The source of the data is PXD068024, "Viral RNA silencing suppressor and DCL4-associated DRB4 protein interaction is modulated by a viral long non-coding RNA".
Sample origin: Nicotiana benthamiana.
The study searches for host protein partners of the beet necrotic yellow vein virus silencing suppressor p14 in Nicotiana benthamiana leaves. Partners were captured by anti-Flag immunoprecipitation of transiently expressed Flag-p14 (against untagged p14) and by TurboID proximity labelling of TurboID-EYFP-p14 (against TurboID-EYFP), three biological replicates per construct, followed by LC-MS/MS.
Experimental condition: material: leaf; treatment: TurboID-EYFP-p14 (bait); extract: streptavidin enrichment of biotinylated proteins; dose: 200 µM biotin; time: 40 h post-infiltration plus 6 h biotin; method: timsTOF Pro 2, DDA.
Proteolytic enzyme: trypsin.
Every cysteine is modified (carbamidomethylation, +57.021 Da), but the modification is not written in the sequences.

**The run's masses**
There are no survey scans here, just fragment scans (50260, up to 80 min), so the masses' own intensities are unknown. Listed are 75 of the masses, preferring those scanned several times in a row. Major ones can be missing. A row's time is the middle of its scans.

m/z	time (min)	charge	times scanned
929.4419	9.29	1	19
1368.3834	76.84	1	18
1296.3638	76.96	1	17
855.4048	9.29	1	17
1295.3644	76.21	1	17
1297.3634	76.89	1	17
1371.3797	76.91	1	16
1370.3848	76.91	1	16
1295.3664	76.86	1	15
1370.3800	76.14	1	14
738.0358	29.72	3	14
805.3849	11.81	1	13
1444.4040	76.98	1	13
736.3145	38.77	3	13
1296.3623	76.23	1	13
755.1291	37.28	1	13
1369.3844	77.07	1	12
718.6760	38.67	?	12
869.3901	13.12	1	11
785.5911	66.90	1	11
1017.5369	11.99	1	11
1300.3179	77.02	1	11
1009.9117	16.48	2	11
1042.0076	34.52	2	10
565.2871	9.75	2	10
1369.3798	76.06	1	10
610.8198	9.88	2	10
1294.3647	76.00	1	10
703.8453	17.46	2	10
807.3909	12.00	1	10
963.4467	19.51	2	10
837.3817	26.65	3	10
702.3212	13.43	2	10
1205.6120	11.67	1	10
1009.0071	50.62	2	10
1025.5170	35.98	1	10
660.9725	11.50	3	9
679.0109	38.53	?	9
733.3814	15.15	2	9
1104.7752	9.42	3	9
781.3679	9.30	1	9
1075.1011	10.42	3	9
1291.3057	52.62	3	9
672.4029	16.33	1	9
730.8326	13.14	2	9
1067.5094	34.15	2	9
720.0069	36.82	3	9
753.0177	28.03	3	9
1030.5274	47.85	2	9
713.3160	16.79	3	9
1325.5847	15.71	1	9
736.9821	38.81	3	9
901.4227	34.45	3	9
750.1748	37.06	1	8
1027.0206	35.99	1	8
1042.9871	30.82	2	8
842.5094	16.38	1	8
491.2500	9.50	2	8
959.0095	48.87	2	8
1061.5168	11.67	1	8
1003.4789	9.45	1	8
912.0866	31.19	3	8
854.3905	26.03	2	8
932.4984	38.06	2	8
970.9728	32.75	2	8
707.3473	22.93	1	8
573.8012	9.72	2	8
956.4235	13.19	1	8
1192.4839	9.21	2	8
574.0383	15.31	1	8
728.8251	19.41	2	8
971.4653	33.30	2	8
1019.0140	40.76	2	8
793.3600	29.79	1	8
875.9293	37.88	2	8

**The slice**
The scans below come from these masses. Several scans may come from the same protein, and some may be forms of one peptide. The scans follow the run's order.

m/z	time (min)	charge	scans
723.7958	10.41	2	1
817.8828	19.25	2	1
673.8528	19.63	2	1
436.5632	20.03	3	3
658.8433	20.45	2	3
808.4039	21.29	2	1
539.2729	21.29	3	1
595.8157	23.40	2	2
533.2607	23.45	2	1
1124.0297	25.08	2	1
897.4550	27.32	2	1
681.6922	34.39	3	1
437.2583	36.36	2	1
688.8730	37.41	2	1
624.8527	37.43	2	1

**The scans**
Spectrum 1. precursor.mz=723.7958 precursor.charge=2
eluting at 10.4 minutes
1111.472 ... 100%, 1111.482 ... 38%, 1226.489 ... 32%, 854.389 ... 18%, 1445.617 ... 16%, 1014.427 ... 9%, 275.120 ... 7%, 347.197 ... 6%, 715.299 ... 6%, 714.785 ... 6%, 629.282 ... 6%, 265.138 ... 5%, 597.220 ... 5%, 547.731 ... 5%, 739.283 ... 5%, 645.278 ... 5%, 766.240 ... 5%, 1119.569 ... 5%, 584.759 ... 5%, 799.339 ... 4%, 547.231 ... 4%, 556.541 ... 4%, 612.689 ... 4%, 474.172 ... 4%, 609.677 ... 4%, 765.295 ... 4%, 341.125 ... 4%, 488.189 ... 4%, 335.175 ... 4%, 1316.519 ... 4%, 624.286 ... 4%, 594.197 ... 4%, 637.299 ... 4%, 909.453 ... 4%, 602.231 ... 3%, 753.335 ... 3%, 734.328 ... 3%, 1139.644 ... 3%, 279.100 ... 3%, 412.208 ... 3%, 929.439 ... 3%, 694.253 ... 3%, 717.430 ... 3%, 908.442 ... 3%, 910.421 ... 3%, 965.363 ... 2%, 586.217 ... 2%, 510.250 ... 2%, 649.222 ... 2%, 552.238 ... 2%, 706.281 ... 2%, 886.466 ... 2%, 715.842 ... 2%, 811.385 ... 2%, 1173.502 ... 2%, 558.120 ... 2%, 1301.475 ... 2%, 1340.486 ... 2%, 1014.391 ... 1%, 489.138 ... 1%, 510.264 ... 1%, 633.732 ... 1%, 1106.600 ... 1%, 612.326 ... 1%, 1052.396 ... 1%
Best hit: GYDPCTENYAEK (99%)
Fragment ions: 279.10: int. YD; 347.20: y3+; 510.25: y4+; 547.23: y9-H2O++; 547.73: y9-NH3++; 694.25: b6+; 714.79: p-H2O++; 753.34: y6+; 854.39: y7+; 1014.43: y8+; 1111.47: y9+; 1226.49: y10+

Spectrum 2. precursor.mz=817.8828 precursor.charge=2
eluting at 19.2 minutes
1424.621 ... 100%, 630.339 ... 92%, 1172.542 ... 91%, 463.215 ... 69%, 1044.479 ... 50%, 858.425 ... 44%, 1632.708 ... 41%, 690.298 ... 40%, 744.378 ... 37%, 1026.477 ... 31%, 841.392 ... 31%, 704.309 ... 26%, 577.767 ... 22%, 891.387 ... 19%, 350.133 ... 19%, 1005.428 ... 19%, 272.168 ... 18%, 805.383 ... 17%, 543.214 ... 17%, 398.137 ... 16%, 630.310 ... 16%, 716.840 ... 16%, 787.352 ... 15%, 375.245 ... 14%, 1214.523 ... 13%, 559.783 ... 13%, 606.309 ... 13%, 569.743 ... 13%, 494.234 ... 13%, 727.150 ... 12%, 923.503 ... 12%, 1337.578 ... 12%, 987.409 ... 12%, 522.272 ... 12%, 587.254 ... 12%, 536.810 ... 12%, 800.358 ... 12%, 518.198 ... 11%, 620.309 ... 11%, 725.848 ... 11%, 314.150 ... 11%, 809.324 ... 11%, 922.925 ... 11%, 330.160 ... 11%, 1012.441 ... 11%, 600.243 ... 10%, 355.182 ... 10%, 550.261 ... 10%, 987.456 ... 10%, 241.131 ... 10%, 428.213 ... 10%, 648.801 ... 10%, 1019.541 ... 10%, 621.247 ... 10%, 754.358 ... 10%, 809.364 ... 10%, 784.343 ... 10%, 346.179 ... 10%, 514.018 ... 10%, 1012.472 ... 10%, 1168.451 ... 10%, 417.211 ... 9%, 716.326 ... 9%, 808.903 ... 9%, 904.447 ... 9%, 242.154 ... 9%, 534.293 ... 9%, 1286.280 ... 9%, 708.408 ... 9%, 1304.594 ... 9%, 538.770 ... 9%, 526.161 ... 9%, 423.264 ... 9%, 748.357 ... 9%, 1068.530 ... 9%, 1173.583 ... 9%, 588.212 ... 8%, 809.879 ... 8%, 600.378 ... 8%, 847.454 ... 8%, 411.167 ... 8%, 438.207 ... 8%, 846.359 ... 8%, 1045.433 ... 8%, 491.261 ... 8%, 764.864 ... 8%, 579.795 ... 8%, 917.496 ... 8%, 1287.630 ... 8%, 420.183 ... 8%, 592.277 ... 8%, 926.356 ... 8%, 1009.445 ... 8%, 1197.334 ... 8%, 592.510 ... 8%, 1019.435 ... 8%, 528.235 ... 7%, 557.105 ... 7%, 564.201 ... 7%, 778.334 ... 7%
Best hit: ADYLQGENNPNFPR (99%)
Fragment ions: 272.17: y2+; 350.13: b3+; 428.21: int. LQGE; 463.22: b4+; 494.23: y8++; 577.77: y10-H2O++; 630.34: y5+; 716.33: y12-NH3++; 744.38: y6+; 809.36: p-NH3++; 841.39: y7-NH3+; 858.43: y7+; 891.39: b8+; 987.41: b9-H2O+; 987.46: y8+; 1005.43: b9+; 1026.48: y9-H2O+; 1044.48: y9+; 1172.54: y10+

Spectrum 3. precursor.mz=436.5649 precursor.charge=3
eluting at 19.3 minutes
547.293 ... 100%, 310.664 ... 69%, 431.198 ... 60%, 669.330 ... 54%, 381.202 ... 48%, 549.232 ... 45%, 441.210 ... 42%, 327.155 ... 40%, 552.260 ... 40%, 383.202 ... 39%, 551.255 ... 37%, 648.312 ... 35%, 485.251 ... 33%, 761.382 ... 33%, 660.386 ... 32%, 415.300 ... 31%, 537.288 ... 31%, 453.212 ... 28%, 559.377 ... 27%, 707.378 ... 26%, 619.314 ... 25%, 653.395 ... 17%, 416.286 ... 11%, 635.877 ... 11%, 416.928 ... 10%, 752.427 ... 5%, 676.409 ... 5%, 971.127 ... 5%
Best hit: GAGHEVPLFQPR (90%)
Fragment ions: 381.20: b8++; 383.20: y3-NH3+; 547.29: y4+; 551.26: b6+; 648.31: b7+; 660.39: y5+; 761.38: b8+

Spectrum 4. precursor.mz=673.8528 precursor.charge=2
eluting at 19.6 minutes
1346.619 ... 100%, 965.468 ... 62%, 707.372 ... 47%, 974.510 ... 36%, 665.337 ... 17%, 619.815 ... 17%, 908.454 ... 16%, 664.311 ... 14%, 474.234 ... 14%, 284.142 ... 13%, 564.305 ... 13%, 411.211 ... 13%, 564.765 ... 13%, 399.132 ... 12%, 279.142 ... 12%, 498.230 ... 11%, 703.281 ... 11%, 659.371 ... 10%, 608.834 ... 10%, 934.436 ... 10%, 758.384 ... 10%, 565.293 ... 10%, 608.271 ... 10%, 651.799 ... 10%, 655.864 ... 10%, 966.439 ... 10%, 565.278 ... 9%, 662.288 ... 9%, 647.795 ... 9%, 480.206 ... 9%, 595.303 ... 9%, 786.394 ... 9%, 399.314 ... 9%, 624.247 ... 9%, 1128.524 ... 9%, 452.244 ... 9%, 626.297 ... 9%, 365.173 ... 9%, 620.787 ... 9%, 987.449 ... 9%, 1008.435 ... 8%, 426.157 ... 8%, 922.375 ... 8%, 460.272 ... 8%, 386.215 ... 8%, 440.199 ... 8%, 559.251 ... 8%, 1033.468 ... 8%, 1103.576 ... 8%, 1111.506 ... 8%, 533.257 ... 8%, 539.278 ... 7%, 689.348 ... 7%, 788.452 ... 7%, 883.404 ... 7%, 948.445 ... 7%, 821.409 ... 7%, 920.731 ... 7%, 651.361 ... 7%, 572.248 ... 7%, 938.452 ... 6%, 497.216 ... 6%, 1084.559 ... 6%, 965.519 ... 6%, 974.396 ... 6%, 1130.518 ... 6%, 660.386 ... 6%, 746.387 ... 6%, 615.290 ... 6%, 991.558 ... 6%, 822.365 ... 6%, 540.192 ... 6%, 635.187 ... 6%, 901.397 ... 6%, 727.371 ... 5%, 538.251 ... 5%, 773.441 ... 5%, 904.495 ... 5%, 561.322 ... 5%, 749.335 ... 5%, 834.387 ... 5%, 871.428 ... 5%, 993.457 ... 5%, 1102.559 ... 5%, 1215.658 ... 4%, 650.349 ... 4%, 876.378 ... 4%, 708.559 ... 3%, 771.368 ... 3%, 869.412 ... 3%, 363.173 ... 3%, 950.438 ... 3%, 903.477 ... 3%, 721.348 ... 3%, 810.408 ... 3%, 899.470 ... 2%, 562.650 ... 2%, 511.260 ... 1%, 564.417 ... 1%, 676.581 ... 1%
Best hit: MLQADQVTLAEK (90%)
Fragment ions: 386.22: y7-NH3++; 452.24: y8++; 460.27: y4+; 559.25: b5+; 561.32: y5+; 660.39: y6+; 665.34: p-NH3++; 758.38: a7+; 786.39: b7+; 788.45: y7+; 869.41: b8-H2O+; 903.48: y8+; 974.51: y9+; 1084.56: y10-H2O+; 1102.56: y10+; 1215.66: y11+

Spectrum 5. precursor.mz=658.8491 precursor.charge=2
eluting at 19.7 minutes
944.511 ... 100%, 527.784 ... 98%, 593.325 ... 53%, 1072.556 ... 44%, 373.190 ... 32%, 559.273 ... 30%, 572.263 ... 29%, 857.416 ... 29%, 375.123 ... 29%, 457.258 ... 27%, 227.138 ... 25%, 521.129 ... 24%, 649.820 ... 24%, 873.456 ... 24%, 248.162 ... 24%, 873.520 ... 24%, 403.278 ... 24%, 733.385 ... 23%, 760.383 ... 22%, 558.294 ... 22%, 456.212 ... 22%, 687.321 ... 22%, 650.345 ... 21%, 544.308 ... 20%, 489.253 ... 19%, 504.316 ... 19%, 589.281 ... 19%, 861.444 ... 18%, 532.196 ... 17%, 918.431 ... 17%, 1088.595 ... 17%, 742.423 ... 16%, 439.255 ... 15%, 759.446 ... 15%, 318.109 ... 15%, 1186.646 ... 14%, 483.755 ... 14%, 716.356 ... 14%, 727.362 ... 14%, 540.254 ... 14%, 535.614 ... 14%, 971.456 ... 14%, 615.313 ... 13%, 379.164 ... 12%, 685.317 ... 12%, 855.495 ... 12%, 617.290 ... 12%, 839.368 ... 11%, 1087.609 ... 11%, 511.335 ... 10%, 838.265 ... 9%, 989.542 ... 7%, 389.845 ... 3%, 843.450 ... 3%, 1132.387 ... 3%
Best hit: MLQADQVALAEK (98%)
Fragment ions: 373.19: b3+; 527.78: y10-H2O++; 593.33: y11++; 650.35: p-NH3++; 687.32: b6+; 857.42: b8+; 873.46: y8+; 944.51: y9+; 1072.56: y10+

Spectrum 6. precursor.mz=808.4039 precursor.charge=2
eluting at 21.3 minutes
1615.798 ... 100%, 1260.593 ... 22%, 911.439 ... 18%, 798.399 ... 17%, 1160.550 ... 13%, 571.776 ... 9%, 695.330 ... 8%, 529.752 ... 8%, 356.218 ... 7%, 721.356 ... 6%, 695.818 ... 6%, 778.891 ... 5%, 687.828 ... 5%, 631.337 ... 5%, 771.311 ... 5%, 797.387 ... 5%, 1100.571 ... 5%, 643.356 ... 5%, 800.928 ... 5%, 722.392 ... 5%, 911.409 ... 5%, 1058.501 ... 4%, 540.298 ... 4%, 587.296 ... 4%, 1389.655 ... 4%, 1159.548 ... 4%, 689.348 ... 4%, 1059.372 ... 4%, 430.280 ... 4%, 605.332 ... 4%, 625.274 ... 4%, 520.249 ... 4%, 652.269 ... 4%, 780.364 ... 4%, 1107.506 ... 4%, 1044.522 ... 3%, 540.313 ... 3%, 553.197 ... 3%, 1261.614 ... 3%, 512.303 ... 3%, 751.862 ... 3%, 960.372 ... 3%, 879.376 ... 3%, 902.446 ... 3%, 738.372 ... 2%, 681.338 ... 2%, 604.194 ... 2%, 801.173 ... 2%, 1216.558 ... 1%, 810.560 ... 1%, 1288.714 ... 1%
Best hit: LLETTFNDHDAALR (99%)
Fragment ions: 356.22: b3+; 430.28: y4+; 529.75: y9++; 540.30: b5-H2O+; 571.78: y10-NH3++; 695.33: y12++; 721.36: b13++; 751.86: y13++; 780.36: y7-NH3+; 797.39: y7+; 911.44: y8+; 1058.50: y9+; 1159.55: y10+; 1260.59: y11+; 1389.66: y12+; 1615.80: p+

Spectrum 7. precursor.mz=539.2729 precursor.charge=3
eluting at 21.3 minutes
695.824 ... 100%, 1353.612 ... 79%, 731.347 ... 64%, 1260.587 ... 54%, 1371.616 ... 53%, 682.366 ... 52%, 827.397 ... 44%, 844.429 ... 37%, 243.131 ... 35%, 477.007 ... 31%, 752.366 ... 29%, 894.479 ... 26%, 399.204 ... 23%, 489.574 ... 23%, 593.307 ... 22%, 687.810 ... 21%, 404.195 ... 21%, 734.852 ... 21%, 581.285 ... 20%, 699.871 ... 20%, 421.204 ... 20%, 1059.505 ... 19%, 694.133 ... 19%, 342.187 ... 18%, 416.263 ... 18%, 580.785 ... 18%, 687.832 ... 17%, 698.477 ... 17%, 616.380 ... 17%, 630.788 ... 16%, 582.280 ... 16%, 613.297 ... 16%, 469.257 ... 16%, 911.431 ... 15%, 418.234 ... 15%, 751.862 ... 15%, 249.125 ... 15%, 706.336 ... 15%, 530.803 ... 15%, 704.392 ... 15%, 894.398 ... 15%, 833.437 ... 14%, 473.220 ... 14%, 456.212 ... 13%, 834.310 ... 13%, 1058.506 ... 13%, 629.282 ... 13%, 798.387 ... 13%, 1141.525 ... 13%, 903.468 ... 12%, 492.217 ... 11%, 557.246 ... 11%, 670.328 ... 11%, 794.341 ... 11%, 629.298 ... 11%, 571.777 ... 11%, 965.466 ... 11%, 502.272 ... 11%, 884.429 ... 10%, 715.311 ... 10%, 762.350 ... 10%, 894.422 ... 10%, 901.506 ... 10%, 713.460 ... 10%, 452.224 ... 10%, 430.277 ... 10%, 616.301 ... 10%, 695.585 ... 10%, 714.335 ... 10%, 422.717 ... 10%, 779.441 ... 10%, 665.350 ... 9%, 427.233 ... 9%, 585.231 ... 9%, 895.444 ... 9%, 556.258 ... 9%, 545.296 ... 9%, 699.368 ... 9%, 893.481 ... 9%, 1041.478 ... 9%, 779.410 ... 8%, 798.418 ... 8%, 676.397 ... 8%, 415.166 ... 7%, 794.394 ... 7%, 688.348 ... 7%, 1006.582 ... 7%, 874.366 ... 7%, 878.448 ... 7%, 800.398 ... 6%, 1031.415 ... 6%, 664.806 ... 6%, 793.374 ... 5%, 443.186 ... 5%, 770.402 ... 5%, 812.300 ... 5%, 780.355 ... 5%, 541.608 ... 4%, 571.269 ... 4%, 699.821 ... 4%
The same neutral mass as scan 6, at another charge and at about the same time. The peaks in common include that scan's y4+, y8+, y9+, y11+ and y13++.
Best hit: LLETTFNDHDAALR (99%)
Fragment ions: 399.20: y7++; 430.28: y4+; 456.21: y8++; 545.30: y5+; 571.27: y10-H2O++; 629.30: b11++; 664.81: b12++; 682.37: y6+; 751.86: y13++; 780.36: y7-NH3+; 894.40: y8-NH3+; 911.43: y8+; 1041.48: y9-NH3+; 1058.51: y9+; 1141.53: y10-H2O+; 1260.59: y11+; 1371.62: y12-H2O+

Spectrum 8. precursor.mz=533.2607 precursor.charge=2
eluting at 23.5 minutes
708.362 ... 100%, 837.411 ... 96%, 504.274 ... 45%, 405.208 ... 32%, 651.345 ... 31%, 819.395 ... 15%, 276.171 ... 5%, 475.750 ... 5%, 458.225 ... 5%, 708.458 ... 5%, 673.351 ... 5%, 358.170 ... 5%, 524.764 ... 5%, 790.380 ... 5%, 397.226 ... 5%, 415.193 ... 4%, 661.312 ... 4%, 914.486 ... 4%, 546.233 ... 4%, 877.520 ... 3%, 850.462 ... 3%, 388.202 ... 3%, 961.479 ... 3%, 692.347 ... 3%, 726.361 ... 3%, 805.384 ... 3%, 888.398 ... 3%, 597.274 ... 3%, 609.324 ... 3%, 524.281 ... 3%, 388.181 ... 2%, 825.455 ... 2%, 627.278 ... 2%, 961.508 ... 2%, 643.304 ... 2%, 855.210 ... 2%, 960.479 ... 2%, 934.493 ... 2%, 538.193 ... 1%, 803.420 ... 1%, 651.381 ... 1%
Best hit: DLEGFVETR (99%)
Fragment ions: 276.17: y2+; 388.18: y3-NH3+; 405.21: y3+; 475.75: y8++; 504.27: y4+; 643.30: b6-H2O+; 651.35: y5+; 661.31: b6+; 708.36: y6+; 819.40: y7-H2O+; 837.41: y7+

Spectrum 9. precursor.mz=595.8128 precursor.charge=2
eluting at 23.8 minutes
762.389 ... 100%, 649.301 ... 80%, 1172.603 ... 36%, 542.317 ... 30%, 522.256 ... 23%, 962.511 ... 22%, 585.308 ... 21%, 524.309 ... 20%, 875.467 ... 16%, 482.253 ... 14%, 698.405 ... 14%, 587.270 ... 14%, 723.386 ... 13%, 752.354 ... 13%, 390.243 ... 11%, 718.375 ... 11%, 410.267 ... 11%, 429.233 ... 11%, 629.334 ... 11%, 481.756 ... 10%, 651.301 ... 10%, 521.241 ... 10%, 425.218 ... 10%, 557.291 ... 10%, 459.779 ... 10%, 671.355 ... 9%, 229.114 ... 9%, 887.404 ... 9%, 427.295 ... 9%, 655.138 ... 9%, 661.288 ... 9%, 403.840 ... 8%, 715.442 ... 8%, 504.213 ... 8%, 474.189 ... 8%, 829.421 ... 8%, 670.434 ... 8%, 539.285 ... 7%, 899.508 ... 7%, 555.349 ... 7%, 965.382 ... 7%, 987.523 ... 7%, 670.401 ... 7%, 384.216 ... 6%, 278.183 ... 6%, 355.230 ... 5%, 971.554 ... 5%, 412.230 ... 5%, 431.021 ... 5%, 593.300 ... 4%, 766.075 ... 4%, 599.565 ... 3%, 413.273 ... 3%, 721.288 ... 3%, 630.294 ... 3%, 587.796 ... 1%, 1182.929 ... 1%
Best hit: DLSLLQAQM[Oxidation]R (99%)
Fragment ions: 229.11: b2+; 355.23: int. LLQ; 429.23: b4+; 481.76: y8++; 521.24: y4+; 524.31: b5-H2O+; 542.32: b5+; 585.31: y5-CH4SO+; 649.30: y5+; 762.39: y6+; 875.47: y7+; 962.51: y8+

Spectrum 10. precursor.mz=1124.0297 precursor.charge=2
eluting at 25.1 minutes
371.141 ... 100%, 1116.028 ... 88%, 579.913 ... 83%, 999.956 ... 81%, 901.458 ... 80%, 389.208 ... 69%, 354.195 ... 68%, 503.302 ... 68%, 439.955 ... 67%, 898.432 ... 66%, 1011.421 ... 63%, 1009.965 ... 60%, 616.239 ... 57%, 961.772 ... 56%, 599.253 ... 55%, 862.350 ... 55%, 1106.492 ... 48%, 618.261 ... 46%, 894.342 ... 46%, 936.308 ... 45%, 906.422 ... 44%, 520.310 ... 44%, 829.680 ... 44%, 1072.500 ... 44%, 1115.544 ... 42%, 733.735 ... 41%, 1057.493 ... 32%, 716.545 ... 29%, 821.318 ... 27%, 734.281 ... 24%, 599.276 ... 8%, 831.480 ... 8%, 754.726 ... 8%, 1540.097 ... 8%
Best hit: no peptide assigned

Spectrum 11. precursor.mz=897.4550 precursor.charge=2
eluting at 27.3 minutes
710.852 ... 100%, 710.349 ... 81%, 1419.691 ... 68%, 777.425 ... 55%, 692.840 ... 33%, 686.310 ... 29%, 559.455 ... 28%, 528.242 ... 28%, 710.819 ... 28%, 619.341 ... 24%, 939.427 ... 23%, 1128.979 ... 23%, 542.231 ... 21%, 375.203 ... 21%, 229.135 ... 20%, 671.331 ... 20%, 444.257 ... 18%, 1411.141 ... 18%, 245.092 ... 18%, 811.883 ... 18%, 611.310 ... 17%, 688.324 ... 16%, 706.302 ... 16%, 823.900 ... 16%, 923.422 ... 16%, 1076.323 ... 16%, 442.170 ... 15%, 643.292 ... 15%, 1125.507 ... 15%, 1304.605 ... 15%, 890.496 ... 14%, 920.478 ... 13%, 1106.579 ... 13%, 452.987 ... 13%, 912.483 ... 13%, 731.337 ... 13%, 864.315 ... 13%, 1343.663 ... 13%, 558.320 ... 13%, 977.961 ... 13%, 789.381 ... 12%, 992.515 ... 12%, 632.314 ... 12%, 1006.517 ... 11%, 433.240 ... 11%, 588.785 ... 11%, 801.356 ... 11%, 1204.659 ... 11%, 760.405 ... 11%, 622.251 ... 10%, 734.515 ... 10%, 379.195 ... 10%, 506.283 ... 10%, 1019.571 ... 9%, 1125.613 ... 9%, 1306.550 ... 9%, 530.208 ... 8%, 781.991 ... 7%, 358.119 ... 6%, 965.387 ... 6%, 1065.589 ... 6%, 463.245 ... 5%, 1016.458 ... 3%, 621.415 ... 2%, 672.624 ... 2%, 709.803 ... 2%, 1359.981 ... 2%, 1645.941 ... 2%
Best hit: FNIPESTDIGTSVGTGAK (90%)
Fragment ions: 245.09: b2-NH3+; 375.20: b3+; 433.24: y5+; 530.21: int. PESTD; 588.79: y13-NH3++; 619.34: y7+; 643.29: int. PESTDI; 688.32: b6+; 710.35: y15++; 710.85: y15++ isotope; 777.43: y9+; 789.38: b7+; 823.90: y17++; 890.50: y10+; 1106.58: y12+; 1343.66: b13-H2O+; 1419.69: y15+

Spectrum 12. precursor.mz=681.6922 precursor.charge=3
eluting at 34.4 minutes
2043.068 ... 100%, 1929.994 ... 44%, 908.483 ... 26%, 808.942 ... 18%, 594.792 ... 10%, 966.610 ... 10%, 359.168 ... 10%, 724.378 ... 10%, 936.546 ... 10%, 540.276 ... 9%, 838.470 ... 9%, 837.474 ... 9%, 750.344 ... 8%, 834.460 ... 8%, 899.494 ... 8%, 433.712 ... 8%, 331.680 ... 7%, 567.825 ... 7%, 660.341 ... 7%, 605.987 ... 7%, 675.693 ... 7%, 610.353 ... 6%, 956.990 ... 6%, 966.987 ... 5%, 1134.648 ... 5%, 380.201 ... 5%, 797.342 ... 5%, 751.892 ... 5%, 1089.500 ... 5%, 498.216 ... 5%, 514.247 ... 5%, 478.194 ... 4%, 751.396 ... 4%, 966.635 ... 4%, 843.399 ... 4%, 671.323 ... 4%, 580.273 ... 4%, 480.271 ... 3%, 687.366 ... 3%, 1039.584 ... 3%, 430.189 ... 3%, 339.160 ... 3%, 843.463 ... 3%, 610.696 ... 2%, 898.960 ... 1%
Best hit: IDEAIEHTPTVIDLYSVK (90%)
Fragment ions: 567.83: y10++; 594.79: b11-H2O++; 660.34: b12++; 671.32: b6+; 675.69: p-H2O+++; 724.38: y6+; 751.40: y13++; 751.89: y13++ isotope; 834.46: y15-H2O++; 837.47: y7+; 838.47: y7+ isotope; 843.46: y15++; 898.96: y16-H2O++; 936.55: y8+; 956.99: y17-NH3++; 1089.50: b10-H2O+; 1134.65: y10+; 1929.99: y17+; 2043.07: p+

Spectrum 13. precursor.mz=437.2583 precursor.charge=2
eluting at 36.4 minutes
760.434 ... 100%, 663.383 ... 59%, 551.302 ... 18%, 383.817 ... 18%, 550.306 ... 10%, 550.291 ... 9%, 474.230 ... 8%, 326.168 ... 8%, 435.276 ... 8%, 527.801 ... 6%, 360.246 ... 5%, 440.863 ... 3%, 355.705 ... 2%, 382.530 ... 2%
Best hit: IPLDFLR (90%)
Fragment ions: 435.28: y3+; 550.29: y4+; 663.38: y5+; 760.43: y6+

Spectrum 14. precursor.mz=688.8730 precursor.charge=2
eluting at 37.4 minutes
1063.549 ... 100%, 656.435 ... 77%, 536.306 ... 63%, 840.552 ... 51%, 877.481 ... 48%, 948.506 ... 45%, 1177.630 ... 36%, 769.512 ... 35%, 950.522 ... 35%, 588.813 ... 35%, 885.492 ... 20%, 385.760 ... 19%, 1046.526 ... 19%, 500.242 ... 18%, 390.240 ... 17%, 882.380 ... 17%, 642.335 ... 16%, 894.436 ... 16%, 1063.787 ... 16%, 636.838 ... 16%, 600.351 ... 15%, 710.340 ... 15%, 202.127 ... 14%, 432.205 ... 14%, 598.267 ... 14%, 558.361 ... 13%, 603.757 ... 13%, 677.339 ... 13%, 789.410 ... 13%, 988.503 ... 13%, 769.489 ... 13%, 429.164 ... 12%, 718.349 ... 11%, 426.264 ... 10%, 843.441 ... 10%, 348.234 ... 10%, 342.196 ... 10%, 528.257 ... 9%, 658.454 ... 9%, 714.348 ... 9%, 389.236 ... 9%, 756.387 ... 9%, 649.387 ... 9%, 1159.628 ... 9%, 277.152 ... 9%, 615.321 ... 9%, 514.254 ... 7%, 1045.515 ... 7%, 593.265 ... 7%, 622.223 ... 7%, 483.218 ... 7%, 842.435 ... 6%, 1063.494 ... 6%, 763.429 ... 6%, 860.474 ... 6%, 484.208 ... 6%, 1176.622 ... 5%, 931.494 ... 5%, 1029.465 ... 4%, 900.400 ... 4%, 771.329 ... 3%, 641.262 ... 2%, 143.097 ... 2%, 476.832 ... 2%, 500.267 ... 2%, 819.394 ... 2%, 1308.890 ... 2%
Best hit: SLIDANNIFLEK (99%)
Fragment ions: 389.24: y3+; 500.27: b5+; 536.31: y4+; 588.81: y10++; 636.84: y11-NH3++; 649.39: y5+; 710.34: b7-H2O+; 763.43: y6+; 877.48: y7+; 931.49: y8-NH3+; 948.51: y8+; 988.50: b9+; 1045.52: y9-H2O+; 1063.55: y9+; 1176.62: y10+

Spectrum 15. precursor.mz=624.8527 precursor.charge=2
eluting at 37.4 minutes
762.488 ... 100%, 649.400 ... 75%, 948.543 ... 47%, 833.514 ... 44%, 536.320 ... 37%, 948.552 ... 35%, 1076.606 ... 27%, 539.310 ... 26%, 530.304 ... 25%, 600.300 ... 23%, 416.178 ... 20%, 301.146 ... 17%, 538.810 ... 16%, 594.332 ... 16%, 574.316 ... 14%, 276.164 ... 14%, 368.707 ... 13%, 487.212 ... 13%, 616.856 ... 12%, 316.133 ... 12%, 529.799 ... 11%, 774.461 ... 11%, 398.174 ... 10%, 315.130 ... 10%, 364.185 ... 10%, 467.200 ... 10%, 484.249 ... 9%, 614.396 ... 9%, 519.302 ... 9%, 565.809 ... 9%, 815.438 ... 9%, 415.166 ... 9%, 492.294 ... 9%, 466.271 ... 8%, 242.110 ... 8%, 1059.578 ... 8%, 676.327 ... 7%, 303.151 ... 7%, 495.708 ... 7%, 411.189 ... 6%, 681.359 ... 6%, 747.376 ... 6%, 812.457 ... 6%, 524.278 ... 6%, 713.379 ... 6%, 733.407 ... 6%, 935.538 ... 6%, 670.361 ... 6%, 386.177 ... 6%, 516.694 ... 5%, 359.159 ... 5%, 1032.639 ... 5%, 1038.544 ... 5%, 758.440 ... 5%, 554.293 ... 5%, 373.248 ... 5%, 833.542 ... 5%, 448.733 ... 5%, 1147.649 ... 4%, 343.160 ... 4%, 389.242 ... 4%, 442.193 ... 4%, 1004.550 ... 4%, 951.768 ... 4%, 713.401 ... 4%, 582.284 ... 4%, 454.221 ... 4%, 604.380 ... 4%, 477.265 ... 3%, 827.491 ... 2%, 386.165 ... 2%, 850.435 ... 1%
Best hit: TAQDALIFLTR (99%)
Fragment ions: 276.16: y2+; 301.15: b3+; 315.13: int. AQD; 386.17: int. AQDA; 398.17: b4-H2O+; 416.18: b4+; 466.27: y8-NH3++; 487.21: b5+; 519.30: y4-NH3+; 529.80: y9-H2O++; 530.30: y9-NH3++; 536.32: y4+; 538.81: y9++; 565.81: y10-NH3++; 574.32: y10++; 582.28: b6-H2O+; 600.30: b6+; 649.40: y5+; 713.38: b7+; 762.49: y6+; 833.51: y7+; 948.55: y8+; 1059.58: y9-NH3+; 1076.61: y9+; 1147.65: y10+

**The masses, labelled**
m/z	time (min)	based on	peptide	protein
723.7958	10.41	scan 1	GYDPCTENYAEK	Serine carboxypeptidase 24 (A0AC58RXX5)
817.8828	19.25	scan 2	ADYLQGENNPNFPR	Respiratory burst oxidase homolog protein C (A0A1S3YBQ2)
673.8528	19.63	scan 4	MLQADQVTLAEK	a variant or close relative of N-alpha-acetyltransferase 16, NatA auxiliary subunit (A0A1U7YFV7)
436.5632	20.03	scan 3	GAGHEVPLFQPR	Serine carboxypeptidase 24 (A0AC58RXX5)
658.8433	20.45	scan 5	MLQADQVALAEK	N-alpha-acetyltransferase 16, NatA auxiliary subunit (A0A1U7YFV7)
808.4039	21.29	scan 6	LLETTFNDHDAALR	N-alpha-acetyltransferase 16, NatA auxiliary subunit (A0A1U7YFV7)
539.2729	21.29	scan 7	LLETTFNDHDAALR	N-alpha-acetyltransferase 16, NatA auxiliary subunit (A0A1U7YFV7)
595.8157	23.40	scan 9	DLSLLQAQM[Oxidation]R	N-alpha-acetyltransferase 16, NatA auxiliary subunit (A0A1U7YFV7)
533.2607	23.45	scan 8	DLEGFVETR	a variant or close relative of N-alpha-acetyltransferase 16, NatA auxiliary subunit (A0A1U7YFV7)
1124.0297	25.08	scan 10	unassigned	-
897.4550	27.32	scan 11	FNIPESTDIGTSVGTGAK	Respiratory burst oxidase homolog protein C (A0A1S3YBQ2)
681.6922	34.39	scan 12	IDEAIEHTPTVIDLYSVK	N-alpha-acetyltransferase 16, NatA auxiliary subunit (A0A1U7YFV7)
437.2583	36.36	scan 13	IPLDFLR	N-alpha-acetyltransferase 16, NatA auxiliary subunit (A0A1U7YFV7)
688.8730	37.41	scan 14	SLIDANNIFLEK	N-alpha-acetyltransferase 16, NatA auxiliary subunit (A0A1U7YFV7)
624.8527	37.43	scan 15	TAQDALIFLTR	Serine carboxypeptidase 24 (A0AC58RXX5)

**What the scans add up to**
- Scans 1, 3 and 15: 3 peptides of Serine carboxypeptidase 24 (LOC107809537, A0AC58RXX5, Nicotiana tabacum). These scans cover residues 160-170, 317-328 and 439-450 of its 468 residues.
- Scans 2 and 11: 2 peptides of Respiratory burst oxidase homolog protein C (LOC107774415, A0A1S3YBQ2, Nicotiana tabacum). These scans cover residues 47-64 and 701-714 of its 939 residues.
- Scans 4, 5, 6, 7, 8, 9, 12, 13 and 14: 8 peptides of N-alpha-acetyltransferase 16, NatA auxiliary subunit (LOC104248435, A0A1U7YFV7, Nicotiana sylvestris) or of its close relatives.